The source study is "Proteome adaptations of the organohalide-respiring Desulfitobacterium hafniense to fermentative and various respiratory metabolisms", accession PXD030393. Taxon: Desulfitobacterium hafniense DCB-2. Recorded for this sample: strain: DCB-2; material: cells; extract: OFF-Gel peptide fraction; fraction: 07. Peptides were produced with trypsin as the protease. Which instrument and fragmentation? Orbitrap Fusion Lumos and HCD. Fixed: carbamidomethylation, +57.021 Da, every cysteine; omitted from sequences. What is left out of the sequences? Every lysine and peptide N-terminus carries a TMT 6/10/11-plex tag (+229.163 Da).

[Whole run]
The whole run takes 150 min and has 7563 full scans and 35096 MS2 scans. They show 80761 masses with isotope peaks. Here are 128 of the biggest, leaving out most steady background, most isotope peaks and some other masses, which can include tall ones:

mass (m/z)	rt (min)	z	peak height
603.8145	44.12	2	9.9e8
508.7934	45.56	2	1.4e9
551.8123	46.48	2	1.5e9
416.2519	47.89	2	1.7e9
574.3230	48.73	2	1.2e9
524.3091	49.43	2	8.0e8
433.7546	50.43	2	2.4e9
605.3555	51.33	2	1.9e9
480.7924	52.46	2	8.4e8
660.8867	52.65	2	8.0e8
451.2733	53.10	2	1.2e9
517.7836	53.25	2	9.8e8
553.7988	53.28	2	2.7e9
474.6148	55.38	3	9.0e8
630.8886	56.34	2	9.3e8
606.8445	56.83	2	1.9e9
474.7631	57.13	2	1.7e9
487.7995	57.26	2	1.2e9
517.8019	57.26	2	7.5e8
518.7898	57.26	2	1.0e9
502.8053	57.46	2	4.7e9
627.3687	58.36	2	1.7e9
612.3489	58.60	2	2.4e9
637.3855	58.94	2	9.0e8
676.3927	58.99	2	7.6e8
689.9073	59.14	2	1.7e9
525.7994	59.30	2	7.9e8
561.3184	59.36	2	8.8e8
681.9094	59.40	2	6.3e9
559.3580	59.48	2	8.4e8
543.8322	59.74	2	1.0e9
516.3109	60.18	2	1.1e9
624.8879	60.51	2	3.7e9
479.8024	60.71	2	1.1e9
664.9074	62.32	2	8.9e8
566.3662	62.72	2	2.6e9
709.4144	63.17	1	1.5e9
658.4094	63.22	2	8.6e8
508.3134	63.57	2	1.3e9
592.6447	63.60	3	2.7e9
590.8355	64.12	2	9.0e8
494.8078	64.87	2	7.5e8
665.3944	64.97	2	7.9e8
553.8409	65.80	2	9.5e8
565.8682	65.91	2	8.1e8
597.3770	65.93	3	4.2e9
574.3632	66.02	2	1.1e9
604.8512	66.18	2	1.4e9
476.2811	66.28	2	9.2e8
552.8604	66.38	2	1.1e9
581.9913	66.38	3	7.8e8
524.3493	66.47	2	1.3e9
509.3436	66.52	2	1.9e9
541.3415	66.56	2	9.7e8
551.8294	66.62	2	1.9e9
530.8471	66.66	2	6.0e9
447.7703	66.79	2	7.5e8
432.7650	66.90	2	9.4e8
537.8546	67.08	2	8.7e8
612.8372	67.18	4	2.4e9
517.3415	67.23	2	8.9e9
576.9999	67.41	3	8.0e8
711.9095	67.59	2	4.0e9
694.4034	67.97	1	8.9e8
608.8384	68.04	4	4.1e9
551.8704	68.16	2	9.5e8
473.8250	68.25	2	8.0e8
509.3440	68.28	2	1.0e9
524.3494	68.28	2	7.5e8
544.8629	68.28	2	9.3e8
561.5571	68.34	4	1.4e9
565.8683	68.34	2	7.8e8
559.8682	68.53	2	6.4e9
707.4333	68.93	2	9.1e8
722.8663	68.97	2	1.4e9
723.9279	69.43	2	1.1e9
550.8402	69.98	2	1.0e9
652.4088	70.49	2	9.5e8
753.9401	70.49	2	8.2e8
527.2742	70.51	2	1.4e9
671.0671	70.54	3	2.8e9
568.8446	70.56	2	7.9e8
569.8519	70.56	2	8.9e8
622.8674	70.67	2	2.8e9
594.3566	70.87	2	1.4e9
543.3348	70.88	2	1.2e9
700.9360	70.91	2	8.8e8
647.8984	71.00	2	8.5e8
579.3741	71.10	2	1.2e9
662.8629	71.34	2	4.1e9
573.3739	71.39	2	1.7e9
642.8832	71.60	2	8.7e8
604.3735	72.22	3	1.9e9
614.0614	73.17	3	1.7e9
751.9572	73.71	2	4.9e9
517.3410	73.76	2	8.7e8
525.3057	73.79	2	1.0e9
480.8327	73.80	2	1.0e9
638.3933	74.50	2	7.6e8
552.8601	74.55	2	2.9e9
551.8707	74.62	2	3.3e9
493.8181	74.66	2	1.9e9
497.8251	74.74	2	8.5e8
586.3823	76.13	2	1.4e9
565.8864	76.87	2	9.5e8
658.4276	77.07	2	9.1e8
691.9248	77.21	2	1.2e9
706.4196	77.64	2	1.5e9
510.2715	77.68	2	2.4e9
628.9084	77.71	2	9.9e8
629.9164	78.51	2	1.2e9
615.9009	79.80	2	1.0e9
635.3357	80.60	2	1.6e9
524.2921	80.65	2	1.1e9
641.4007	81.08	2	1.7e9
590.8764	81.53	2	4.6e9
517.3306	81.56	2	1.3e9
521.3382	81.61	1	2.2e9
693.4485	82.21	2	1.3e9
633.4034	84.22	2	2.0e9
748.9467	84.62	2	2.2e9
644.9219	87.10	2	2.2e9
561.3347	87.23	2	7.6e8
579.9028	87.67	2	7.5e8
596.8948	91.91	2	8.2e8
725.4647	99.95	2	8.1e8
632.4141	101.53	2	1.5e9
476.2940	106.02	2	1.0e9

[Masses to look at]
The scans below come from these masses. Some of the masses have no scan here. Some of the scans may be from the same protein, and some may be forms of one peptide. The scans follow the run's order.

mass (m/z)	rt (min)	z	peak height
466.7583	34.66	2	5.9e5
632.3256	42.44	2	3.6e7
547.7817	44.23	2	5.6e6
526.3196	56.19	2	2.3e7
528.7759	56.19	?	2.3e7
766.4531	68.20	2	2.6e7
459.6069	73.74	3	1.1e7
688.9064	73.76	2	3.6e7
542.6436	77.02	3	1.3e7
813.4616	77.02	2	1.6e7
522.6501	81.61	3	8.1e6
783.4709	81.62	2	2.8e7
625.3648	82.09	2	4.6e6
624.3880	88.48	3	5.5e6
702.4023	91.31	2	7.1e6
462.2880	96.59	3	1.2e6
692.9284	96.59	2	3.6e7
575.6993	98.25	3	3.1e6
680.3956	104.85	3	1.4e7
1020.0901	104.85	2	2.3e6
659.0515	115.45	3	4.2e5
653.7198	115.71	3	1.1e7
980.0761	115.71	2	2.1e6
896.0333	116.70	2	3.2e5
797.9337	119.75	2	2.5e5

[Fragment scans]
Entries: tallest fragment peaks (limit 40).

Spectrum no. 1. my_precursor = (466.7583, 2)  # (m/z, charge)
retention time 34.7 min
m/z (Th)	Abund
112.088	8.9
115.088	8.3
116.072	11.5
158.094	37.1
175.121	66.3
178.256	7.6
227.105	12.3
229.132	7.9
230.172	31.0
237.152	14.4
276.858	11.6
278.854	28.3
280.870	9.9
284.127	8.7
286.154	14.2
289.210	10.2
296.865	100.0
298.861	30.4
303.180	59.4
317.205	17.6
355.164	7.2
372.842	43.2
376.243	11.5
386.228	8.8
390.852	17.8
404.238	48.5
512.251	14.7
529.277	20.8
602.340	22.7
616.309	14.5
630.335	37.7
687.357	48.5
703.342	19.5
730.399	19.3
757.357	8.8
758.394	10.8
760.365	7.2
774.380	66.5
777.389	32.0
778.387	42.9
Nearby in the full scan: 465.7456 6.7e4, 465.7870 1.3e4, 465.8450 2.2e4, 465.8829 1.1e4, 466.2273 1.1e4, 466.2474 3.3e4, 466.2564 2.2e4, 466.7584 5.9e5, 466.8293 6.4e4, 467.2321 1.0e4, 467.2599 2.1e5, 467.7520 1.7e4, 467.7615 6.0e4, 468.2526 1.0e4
Peak identities: 175.121 [y1 +R]; 303.180 [y3 +GA]; 529.277 [y5 +PE]; 616.309 [y6 +S]; 317.205 [b1 +S]; 404.238 [b2 +S]; 630.335 [b4 +PE]; 687.357 [b5 +G]; 758.394 [b6 +A]; 158.094 [y1-17]; 229.132 [y2-17]; 286.154 [y3-17]; 512.251 [y5-17]; 386.228 [b2-18]; 289.210 [a1]; 376.243 [a2]; 602.340 [a4]; 730.399 [a6]; 227.105 [internal PE]; 284.127 [internal PEG]; 355.164 [internal PEGA]; 112.088 [R-17 immonium]; 230.172 [whole tag]
First choice: SSPEGAR
Assignment confidence: 0.98
From: Aspartate--tRNA(Asp/Asn) ligase (aspS, B8FQR6)

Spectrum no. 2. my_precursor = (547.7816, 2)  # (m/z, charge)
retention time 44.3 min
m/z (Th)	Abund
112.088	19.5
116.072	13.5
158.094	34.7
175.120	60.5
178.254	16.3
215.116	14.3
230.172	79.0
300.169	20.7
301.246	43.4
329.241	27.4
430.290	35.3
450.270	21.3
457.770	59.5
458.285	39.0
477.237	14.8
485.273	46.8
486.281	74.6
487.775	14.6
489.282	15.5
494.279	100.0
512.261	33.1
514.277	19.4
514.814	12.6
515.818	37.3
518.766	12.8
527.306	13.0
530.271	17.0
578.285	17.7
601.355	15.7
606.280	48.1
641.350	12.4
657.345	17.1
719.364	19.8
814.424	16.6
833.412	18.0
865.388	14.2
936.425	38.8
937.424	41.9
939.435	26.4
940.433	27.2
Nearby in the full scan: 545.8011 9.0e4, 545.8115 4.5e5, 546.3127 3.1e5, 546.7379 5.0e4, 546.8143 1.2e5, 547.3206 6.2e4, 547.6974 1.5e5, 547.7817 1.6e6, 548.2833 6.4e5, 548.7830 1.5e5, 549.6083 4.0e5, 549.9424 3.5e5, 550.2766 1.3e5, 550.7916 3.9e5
Peak identities: 175.120 [y1 +R]; 489.282 [y4 +LNS]; 477.237 [b2 +SC]; 606.280 [b3 +E]; 719.364 [b4 +L]; 833.412 [b5 +N]; 158.094 [y1-17]; 578.285 [a3]; 112.088 [R-17 immonium]; 230.172 [whole tag]
First choice: SCELNSR
Assignment confidence: 0.98
From: Lipid II isoglutaminyl synthase (glutamine-hydrolyzing) subunit MurT (murT, B8G283)

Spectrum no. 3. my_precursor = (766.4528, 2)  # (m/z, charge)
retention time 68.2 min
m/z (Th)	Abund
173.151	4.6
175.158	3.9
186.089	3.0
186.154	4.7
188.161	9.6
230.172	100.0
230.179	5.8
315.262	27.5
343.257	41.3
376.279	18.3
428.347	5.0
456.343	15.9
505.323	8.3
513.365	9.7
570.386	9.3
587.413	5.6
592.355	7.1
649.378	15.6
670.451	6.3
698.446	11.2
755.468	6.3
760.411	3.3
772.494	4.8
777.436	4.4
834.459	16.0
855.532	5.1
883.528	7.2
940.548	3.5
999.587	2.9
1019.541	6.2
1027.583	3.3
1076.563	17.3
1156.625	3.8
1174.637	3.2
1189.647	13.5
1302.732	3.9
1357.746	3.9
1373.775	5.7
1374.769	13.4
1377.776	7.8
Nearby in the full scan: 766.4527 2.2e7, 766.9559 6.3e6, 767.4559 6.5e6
Peak identities: 376.279 [y1 +K]; 505.323 [y2 +E]; 592.355 [y3 +S]; 649.378 [y4 +G]; 777.436 [y5 +Q]; 834.459 [y6 +G]; 1019.541 [y8 +GQ]; 1076.563 [y9 +G]; 1189.647 [y10 +L]; 343.257 [b1 +L]; 456.343 [b2 +L]; 513.365 [b3 +G]; 570.386 [b4 +G]; 698.446 [b5 +Q]; 755.468 [b6 +G]; 883.528 [b7 +Q]; 940.548 [b8 +G]; 1027.583 [b9 +S]; 1156.625 [b10 +E]; 760.411 [y5-17]; 315.262 [a1]; 428.347 [a2]; 670.451 [a5]; 855.532 [a7]; 999.587 [a9]; 186.089 [internal GQ]; 230.172 [whole tag]
First choice: LLGGQGQGSEK
Assignment confidence: 0.99
From: Flagellar motor switch protein FliM (Dhaf_4143, B8FTQ9)

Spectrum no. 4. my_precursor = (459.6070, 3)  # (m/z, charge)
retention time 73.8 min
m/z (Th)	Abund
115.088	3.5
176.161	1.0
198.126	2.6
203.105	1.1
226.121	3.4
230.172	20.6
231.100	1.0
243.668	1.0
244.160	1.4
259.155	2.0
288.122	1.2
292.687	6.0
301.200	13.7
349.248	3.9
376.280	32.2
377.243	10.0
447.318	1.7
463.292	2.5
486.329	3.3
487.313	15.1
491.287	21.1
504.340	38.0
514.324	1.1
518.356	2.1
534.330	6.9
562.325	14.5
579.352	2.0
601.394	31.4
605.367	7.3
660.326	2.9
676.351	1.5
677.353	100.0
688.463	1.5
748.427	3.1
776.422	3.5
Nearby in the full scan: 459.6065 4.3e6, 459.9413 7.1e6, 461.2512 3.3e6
Peak identities: 376.280 [y1 +K]; 504.340 [y2 +Q]; 601.394 [y3 +P]; 301.200 [y3^2+]; 377.243 [b1 +F]; 491.287 [b2 +N]; 562.325 [b3 +A]; 677.353 [b4 +D]; 776.422 [b5 +V]; 486.329 [y2-18]; 487.313 [y2-17]; 244.160 [y2-17^2+]; 292.687 [y3-17^2+]; 660.326 [b4-17]; 349.248 [a1]; 463.292 [a2]; 534.330 [a3]; 748.427 [a5]; 198.126 [internal PQ-28]; 226.121 [internal PQ]; 230.172 [whole tag]
First choice: FNADVPQK
Assignment confidence: 0.99
From: Cupin 2 conserved barrel domain protein (Dhaf_4381, B8FVI4)

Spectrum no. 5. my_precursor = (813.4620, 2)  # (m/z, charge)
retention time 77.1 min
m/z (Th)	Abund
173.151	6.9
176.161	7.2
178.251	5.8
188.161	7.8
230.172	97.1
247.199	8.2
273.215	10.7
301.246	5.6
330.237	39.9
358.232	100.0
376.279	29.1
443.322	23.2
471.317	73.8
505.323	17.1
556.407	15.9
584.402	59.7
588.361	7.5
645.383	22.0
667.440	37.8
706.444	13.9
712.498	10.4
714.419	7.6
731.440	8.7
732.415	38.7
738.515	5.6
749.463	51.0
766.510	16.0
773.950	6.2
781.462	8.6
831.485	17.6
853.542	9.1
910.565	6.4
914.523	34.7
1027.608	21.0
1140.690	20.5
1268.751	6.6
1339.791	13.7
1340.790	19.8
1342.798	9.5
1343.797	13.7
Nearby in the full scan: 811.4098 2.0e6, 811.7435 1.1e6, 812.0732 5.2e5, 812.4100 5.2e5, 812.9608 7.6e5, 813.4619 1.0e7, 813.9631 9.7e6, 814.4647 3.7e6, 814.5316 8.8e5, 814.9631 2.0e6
Peak identities: 376.279 [y1 +K]; 505.323 [y2 +E]; 358.232 [b1 +Q]; 471.317 [b2 +L]; 584.402 [b3 +L]; 731.440 [b4 +M(+15.99)]; 588.361 [y3-64]; 645.383 [y4-64]; 732.415 [y5-64]; 831.485 [y6-64]; 667.440 [b4-64]; 714.419 [b4-17]; 766.510 [b5-64]; 853.542 [b6-64]; 910.565 [b7-64]; 330.237 [a1]; 443.322 [a2]; 556.407 [a3]; 781.462 [precursor-64^2+]; 230.172 [whole tag]
First choice: QLLM(+15.99)VSGM(+15.99)EK
Assignment confidence: 0.99
From: Aspartate--tRNA(Asp/Asn) ligase (aspS, B8FQR6)

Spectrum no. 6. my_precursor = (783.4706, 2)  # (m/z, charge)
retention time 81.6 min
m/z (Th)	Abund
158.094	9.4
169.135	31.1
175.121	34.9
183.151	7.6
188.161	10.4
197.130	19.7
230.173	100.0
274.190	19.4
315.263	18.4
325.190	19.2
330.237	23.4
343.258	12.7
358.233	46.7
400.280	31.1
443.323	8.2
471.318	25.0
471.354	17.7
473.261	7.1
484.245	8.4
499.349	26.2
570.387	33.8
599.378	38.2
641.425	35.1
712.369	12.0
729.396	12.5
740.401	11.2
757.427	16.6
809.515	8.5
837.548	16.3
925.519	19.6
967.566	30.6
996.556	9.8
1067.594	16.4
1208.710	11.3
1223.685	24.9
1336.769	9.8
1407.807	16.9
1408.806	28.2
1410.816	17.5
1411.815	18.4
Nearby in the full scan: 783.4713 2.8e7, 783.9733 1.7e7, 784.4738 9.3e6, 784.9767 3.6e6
Peak identities: 175.121 [y1 +R]; 729.396 [y6]; 925.519 [y8 +PV]; 996.556 [y9 +A]; 1067.594 [y10 +A]; 1223.685 [y12 +GV]; 343.258 [b1 +I]; 400.280 [b2 +G]; 499.349 [b3 +V]; 570.387 [b4 +A]; 641.425 [b5 +A]; 837.548 [b7 +PV]; 158.094 [y1-17]; 712.369 [y6-17]; 315.263 [a1]; 471.354 [a3]; 325.190 [internal PVQ]; 230.173 [whole tag]
First choice: IGVAAPVPVQTER
Assignment confidence: 0.99
From: Cupin 2 conserved barrel domain protein (Dhaf_4381, B8FVI4)

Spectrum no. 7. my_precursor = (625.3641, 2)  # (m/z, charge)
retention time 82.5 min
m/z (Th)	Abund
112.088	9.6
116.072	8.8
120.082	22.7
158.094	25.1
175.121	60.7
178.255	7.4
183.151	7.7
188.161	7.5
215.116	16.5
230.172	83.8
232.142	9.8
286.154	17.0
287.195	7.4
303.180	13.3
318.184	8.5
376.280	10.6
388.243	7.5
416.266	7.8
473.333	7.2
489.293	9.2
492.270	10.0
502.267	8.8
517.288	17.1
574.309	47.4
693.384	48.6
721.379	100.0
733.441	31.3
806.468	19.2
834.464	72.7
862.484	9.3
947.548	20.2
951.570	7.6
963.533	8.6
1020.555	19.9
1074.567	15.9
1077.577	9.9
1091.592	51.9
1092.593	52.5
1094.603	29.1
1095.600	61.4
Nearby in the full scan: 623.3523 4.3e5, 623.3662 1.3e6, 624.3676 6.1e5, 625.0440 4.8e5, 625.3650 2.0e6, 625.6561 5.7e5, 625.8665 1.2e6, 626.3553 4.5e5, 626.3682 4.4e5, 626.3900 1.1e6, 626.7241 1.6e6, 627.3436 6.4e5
Peak identities: 175.121 [y1 +R]; 232.142 [y2 +G]; 303.180 [y3 +A]; 416.266 [y4 +L]; 733.441 [y7 +GFL]; 862.484 [y8 +E]; 963.533 [y9 +T]; 287.195 [b1 +G]; 388.243 [b2 +T]; 517.288 [b3 +E]; 574.309 [b4 +G]; 721.379 [b5 +F]; 834.464 [b6 +L]; 947.548 [b7 +L]; 158.094 [y1-17]; 215.116 [y2-17]; 286.154 [y3-17]; 489.293 [a3]; 693.384 [a5]; 806.468 [a6]; 318.184 [internal GFL]; 112.088 [R-17 immonium]; 120.082 [F immonium]; 230.172 [whole tag]
First choice: GTEGFLLAGR
Assignment confidence: 0.99
From: Na+/solute symporter (Dhaf_1525, B8FP52)

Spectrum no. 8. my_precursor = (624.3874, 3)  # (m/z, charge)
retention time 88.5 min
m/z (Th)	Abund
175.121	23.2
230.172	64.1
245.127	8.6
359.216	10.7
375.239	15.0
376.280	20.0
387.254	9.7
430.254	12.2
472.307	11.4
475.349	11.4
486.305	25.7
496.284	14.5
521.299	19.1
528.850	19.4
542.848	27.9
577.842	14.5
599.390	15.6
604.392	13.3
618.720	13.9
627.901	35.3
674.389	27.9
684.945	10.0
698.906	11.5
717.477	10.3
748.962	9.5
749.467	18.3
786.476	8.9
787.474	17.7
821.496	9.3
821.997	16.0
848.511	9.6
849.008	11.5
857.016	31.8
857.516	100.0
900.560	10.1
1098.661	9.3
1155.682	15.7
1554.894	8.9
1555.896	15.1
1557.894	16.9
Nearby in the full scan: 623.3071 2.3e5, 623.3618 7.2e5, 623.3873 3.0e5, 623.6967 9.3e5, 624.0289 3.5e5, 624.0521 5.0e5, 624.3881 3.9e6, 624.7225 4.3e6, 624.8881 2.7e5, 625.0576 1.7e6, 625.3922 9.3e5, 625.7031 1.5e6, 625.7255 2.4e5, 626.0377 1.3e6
Peak identities: 175.121 [y1 +R]; 375.239 [y3 +LS]; 674.389 [y6 +GIE]; 787.474 [y7 +I]; 900.560 [y8 +L]; 1098.661 [y10 +PT]; 1155.682 [y11 +G]; 359.216 [b1 +E]; 387.254 [b3^2+ +KG]; 486.305 [b5^2+ +PT]; 542.848 [b6^2+ +L]; 599.390 [b7^2+ +I]; 627.901 [b8^2+ +G]; 748.962 [b10^2+ +IE]; 245.127 [y2-17]; 618.720 [precursor-17^3+]; 230.172 [whole tag]
First choice: EKGPTLIGIELSR
Assignment confidence: 0.99
From: L-threonine dehydratase (ilvA, B8FYH6)

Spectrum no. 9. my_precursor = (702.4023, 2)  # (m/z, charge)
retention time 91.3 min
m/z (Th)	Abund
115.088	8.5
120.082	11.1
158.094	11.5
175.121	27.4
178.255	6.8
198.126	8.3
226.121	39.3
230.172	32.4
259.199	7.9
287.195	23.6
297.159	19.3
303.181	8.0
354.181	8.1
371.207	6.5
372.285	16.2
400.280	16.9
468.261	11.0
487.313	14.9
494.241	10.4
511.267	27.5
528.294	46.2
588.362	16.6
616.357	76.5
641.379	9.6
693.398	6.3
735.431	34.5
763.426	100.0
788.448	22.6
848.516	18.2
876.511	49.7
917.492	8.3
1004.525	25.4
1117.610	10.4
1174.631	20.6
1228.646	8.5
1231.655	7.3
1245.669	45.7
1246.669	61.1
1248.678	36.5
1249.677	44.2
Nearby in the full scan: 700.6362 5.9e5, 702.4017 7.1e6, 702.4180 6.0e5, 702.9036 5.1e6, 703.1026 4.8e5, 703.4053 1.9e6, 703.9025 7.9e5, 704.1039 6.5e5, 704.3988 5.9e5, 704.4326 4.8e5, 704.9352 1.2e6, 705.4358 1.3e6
Peak identities: 175.121 [y1 +R]; 303.181 [y3 +AG]; 528.294 [y5 +PQ]; 641.379 [y6 +I]; 788.448 [y7 +F]; 917.492 [y8 +E]; 1004.525 [y9 +S]; 1117.610 [y10 +L]; 287.195 [b1 +G]; 400.280 [b2 +L]; 487.313 [b3 +S]; 616.357 [b4 +E]; 763.426 [b5 +F]; 876.511 [b6 +I]; 158.094 [y1-17]; 511.267 [y5-17]; 259.199 [a1]; 372.285 [a2]; 588.362 [a4]; 735.431 [a5]; 848.516 [a6]; 693.398 [precursor-18^2+]; 198.126 [internal PQ-28]; 226.121 [internal PQ]; 297.159 [internal PQA]; 354.181 [internal PQAG]; 120.082 [F immonium]; 230.172 [whole tag]
First choice: GLSEFIPQAGR
Assignment confidence: 0.99
From: Lipid II isoglutaminyl synthase (glutamine-hydrolyzing) subunit MurT (murT, B8G283)

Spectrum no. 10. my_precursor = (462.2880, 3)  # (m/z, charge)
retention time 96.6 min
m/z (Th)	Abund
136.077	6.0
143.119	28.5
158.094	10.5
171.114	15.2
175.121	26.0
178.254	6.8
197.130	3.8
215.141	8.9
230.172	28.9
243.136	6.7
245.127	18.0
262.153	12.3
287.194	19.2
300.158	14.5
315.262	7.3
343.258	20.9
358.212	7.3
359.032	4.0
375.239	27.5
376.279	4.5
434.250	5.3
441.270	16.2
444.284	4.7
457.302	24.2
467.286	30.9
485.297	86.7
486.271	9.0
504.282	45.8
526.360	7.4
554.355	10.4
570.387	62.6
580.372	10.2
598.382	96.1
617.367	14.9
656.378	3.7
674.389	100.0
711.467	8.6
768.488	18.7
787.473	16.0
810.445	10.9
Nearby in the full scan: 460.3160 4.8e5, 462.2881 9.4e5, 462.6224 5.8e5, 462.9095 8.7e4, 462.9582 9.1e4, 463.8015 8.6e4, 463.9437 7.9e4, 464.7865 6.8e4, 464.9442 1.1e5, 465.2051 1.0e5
Relative to scan 8, this peptide measures about 486.30 Da lighter. The peaks in common include scan 8's y1, y3, y6 and y7.
Peak identities: 175.121 [y1 +R]; 262.153 [y2 +S]; 375.239 [y3 +L]; 504.282 [y4 +E]; 617.367 [y5 +I]; 674.389 [y6 +G]; 787.473 [y7 +I]; 287.194 [b1 +G]; 485.297 [b3 +PT]; 598.382 [b4 +L]; 711.467 [b5 +I]; 768.488 [b6 +G]; 158.094 [y1-17]; 245.127 [y2-17]; 358.212 [y3-17]; 486.271 [y4-18]; 656.378 [y6-18]; 467.286 [b3-18]; 580.372 [b4-18]; 457.302 [a3]; 570.387 [a4]; 143.119 [internal IG-28]; 171.114 [internal IG]; 197.130 [internal TL-18]; 215.141 [internal TL]; 243.136 [internal IE]; 300.158 [internal GIE]; 230.172 [whole tag]
First choice: GPTLIGIELSR
Assignment confidence: 0.99
From: L-threonine dehydratase (ilvA, B8FYH6)

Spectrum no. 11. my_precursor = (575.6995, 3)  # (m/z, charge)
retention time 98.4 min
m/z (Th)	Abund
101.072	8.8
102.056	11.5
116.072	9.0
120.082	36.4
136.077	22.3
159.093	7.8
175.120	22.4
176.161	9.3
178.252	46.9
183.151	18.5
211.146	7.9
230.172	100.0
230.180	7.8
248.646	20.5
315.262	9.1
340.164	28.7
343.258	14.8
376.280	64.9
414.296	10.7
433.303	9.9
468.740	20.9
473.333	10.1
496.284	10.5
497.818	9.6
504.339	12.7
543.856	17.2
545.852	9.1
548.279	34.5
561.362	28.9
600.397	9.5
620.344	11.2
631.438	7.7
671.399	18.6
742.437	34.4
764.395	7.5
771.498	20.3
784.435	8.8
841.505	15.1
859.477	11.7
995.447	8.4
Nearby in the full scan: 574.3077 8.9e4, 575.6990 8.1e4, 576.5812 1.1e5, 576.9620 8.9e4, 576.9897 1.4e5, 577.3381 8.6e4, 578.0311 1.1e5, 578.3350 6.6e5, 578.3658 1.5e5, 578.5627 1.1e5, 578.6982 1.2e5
Peak identities: 376.280 [y1 +K]; 504.339 [y3 +GA]; 561.362 [y4 +G]; 771.498 [y6 +PI]; 671.399 [b5]; 742.437 [b6 +A]; 841.505 [b7 +V]; 102.056 [E immonium]; 230.172 [whole tag]
First choice: AALEGAVLPIGGAK
Assignment confidence: 0.98
From: Malate dehydrogenase (Dhaf_4412, B8FVL5)

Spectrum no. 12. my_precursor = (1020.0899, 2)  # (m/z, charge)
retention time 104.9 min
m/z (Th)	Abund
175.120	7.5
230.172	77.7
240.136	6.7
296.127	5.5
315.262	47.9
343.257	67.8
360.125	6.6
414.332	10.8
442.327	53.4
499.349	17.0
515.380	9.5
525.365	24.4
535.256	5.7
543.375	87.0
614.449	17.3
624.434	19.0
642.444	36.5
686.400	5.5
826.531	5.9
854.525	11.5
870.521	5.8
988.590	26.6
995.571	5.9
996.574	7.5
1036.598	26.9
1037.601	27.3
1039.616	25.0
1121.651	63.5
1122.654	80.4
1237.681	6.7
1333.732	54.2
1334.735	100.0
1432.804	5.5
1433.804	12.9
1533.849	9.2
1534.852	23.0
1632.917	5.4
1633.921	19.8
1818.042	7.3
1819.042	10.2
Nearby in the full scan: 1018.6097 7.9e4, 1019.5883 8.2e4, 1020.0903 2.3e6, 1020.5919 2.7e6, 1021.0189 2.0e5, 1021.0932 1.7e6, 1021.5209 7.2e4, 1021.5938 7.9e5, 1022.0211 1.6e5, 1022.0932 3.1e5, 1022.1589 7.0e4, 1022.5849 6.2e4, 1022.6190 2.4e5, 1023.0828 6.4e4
Peak identities: 175.120 [y1 +R]; 686.400 [y7]; 870.521 [y9 +AL]; 343.257 [b1 +I]; 442.327 [b2 +V]; 543.375 [b3 +T]; 642.444 [b4 +V]; 854.525 [b6 +PD]; 1121.651 [y12-64]; 1333.732 [y14-64]; 1432.804 [y15-64]; 1533.849 [y16-64]; 1632.917 [y17-64]; 525.365 [b3-18]; 624.434 [b4-18]; 315.262 [a1]; 414.332 [a2]; 515.380 [a3]; 614.449 [a4]; 826.531 [a6]; 240.136 [internal PAA]; 360.125 [internal PDM(+15.99)]; 230.172 [whole tag]; 1122.654 [y12-64 iso1]
First choice: IVTVPDM(+15.99)PAALAALQAGR
Assignment confidence: 0.90
From: Ectoine/hydroxyectoine ABC transporter solute-binding protein (Dhaf_0746, B8FW24)

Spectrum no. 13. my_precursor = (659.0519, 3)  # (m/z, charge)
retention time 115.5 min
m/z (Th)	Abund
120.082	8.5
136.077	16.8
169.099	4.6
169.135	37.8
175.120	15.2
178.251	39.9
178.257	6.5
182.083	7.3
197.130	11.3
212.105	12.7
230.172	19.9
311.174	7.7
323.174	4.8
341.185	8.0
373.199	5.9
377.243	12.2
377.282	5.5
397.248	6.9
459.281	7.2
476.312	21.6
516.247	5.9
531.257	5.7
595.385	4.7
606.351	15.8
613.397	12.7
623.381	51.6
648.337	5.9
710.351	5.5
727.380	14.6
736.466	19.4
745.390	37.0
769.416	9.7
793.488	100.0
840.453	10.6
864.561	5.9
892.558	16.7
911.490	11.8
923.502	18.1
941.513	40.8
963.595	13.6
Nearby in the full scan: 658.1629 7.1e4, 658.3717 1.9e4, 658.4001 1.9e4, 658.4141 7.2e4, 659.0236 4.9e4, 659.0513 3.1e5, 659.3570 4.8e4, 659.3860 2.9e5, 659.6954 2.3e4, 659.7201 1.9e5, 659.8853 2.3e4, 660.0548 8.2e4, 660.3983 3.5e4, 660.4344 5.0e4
Peak identities: 175.120 [y1 +R]; 745.390 [y6]; 373.199 [y6^2+]; 941.513 [y8 +PV]; 377.243 [b1 +F]; 476.312 [b2 +V]; 623.381 [b3 +F]; 736.466 [b4 +I]; 793.488 [b5 +G]; 892.558 [b6 +V]; 963.595 [b7 +A]; 516.247 [y4-17]; 727.380 [y6-18]; 923.502 [y8-18]; 595.385 [a3]; 864.561 [a6]; 169.099 [internal AP]; 169.135 [internal PV-28]; 197.130 [internal PV]; 341.185 [internal P(+15.99)VQ]; 120.082 [F immonium]; 230.172 [whole tag]
First choice: FVFIGVAAPVP(+15.99)VQTER
Assignment confidence: 0.50
From: Cupin 2 conserved barrel domain protein (Dhaf_4381, B8FVI4), if the peptide is right

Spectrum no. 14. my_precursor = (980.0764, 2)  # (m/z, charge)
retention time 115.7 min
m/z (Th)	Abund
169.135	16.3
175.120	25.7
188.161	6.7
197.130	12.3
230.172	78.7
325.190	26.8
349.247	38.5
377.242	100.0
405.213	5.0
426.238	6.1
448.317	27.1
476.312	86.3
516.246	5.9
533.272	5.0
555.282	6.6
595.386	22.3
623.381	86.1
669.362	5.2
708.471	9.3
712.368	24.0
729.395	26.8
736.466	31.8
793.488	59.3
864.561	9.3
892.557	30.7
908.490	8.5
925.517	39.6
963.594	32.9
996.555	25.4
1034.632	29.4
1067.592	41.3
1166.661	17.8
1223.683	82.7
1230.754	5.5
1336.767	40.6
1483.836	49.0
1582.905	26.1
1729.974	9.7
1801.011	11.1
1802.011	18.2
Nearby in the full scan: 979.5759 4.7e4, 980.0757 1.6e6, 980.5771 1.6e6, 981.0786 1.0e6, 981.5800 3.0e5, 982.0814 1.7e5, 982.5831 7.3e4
Compared with scan 6, this peptide measures about 393.21 Da heavier. Shared peaks include scan 6's y1, y6, y8, y9, y10 and y12. Shifted by that mass: scan 6's b1 to 736.466 (b4 here), b2 to 793.488 (b5 here), b3 to 892.557 (b6 here), b4 to 963.594 (b7 here), b5 to 1034.632 (b8 here).
Peak identities: 175.120 [y1 +R]; 405.213 [y3 +TE]; 533.272 [y4 +Q]; 729.395 [y6 +PV]; 925.517 [y8 +PV]; 996.555 [y9 +A]; 1067.592 [y10 +A]; 1166.661 [y11 +V]; 1223.683 [y12 +G]; 1336.767 [y13 +I]; 1483.836 [y14 +F]; 1582.905 [y15 +V]; 377.242 [b1 +F]; 476.312 [b2 +V]; 623.381 [b3 +F]; 736.466 [b4 +I]; 793.488 [b5 +G]; 892.557 [b6 +V]; 963.594 [b7 +A]; 1034.632 [b8 +A]; 1230.754 [b10 +PV]; 516.246 [y4-17]; 712.368 [y6-17]; 908.490 [y8-17]; 349.247 [a1]; 448.317 [a2]; 595.386 [a3]; 708.471 [a4]; 864.561 [a6]; 169.135 [internal PV-28]; 197.130 [internal PV]; 325.190 [internal PVQ]; 426.238 [internal PVQT]; 555.282 [internal PVQTE]; 230.172 [whole tag]
First choice: FVFIGVAAPVPVQTER
Assignment confidence: 0.99
From: Cupin 2 conserved barrel domain protein (Dhaf_4381, B8FVI4)

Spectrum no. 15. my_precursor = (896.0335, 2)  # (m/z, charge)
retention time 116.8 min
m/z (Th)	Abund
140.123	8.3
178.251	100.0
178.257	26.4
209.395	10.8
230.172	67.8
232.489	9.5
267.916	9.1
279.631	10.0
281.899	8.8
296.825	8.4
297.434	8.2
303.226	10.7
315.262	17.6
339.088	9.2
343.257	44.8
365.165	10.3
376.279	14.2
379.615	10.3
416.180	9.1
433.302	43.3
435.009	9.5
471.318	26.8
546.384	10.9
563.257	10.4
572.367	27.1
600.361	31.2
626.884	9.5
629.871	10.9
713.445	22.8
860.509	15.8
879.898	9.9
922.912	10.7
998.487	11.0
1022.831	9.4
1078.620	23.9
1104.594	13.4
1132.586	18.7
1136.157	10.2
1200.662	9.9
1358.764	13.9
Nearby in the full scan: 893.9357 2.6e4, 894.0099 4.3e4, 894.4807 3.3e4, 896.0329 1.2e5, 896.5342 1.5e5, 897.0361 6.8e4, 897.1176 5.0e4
Peak identities: 376.279 [y1 +K]; 433.302 [y2 +G]; 546.384 [y3 +I]; 1078.620 [y7]; 343.257 [b1 +L]; 471.318 [b2 +Q]; 600.361 [b3 +E]; 713.445 [b4 +I]; 1132.586 [b7 +SNW(+31.99)]; 1358.764 [b9 +LI]; 860.509 [y5-17]; 315.262 [a1]; 572.367 [a3]; 1104.594 [a7]; 230.172 [whole tag]
First choice: LQEISNW(+31.99)LIGK
Assignment confidence: 0.85
From: Prokaryotic membrane lipoprotein lipid attachment site profile (Dhaf_2969, B8FYR9)

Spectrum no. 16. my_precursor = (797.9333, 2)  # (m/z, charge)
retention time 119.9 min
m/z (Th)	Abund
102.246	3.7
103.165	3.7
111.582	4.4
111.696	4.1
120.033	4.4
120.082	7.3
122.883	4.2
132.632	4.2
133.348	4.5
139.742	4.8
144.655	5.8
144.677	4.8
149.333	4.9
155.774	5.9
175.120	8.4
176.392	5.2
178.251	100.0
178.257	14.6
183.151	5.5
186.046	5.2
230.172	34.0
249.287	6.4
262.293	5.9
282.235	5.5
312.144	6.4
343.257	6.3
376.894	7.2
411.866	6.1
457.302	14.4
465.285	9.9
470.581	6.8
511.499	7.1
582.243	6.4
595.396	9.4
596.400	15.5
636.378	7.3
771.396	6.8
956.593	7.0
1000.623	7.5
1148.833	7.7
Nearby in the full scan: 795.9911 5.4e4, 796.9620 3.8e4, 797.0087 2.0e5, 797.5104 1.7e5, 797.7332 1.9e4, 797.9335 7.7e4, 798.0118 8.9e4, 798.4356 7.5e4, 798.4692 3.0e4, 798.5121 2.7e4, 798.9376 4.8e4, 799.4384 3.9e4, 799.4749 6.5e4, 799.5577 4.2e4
Peak identities: no assignments
First choice: no reliable match

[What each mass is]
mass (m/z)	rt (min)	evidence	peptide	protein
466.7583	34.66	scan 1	SSPEGAR	aspS
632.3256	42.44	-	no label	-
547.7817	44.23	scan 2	SCELNSR	murT
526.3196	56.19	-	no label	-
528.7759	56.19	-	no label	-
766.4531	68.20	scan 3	LLGGQGQGSEK	Flagellar motor switch protein FliM (B8FTQ9)
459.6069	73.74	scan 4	FNADVPQK	Cupin 2 conserved barrel domain protein (B8FVI4)
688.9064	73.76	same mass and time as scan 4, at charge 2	FNADVPQK	Cupin 2 conserved barrel domain protein (B8FVI4)
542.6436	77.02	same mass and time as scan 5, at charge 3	QLLM(+15.99)VSGM(+15.99)EK	aspS
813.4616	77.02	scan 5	QLLM(+15.99)VSGM(+15.99)EK	aspS
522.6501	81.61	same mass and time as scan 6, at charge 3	IGVAAPVPVQTER	Cupin 2 conserved barrel domain protein (B8FVI4)
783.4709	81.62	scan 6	IGVAAPVPVQTER	Cupin 2 conserved barrel domain protein (B8FVI4)
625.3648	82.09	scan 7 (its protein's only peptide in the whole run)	GTEGFLLAGR	Na+/solute symporter (B8FP52) (rests on one peptide)
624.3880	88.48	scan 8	EKGPTLIGIELSR	ilvA
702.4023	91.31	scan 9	GLSEFIPQAGR	murT
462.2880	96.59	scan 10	GPTLIGIELSR	ilvA
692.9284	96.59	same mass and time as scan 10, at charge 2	GPTLIGIELSR	ilvA
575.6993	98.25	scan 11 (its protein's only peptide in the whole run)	AALEGAVLPIGGAK	Malate dehydrogenase (B8FVL5) (rests on one peptide)
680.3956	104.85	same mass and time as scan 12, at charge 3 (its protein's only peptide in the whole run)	IVTVPDM(+15.99)PAALAALQAGR	Ectoine/hydroxyectoine ABC transporter solute-binding protein (B8FW24) (rests on one peptide)
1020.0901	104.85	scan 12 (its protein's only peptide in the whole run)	IVTVPDM(+15.99)PAALAALQAGR	Ectoine/hydroxyectoine ABC transporter solute-binding protein (B8FW24) (rests on one peptide)
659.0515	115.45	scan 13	FVFIGVAAPVP(+15.99)VQTER (only a guess)	Cupin 2 conserved barrel domain protein (B8FVI4), if the peptide is right
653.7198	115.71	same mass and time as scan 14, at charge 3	FVFIGVAAPVPVQTER	Cupin 2 conserved barrel domain protein (B8FVI4)
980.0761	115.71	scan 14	FVFIGVAAPVPVQTER	Cupin 2 conserved barrel domain protein (B8FVI4)
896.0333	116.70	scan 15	LQEISNW(+31.99)LIGK	Prokaryotic membrane lipoprotein lipid attachment site profile (B8FYR9)
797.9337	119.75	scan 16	no label	-

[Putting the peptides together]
- Scans 1 and 5: 2 peptides of Aspartate--tRNA(Asp/Asn) ligase (aspS, B8FQR6). These scans cover residues 173-179 and 204-213 of its 592 residues.
- Scans 2 and 9: 2 peptides of Lipid II isoglutaminyl synthase (glutamine-hydrolyzing) subunit MurT (murT, B8G283). These scans cover residues 308-318 and 462-468 of its 476 residues.
- Scans 4, 6 and 14: 3 peptides of Cupin 2 conserved barrel domain protein (Dhaf_4381, B8FVI4). These scans cover residues 14-21 and 99-114 of its 117 residues. Scan 13 may belong here too.
- Scans 8 and 10: 2 peptides of L-threonine dehydratase (ilvA, B8FYH6). These scans cover residues 371-383 of its 415 residues.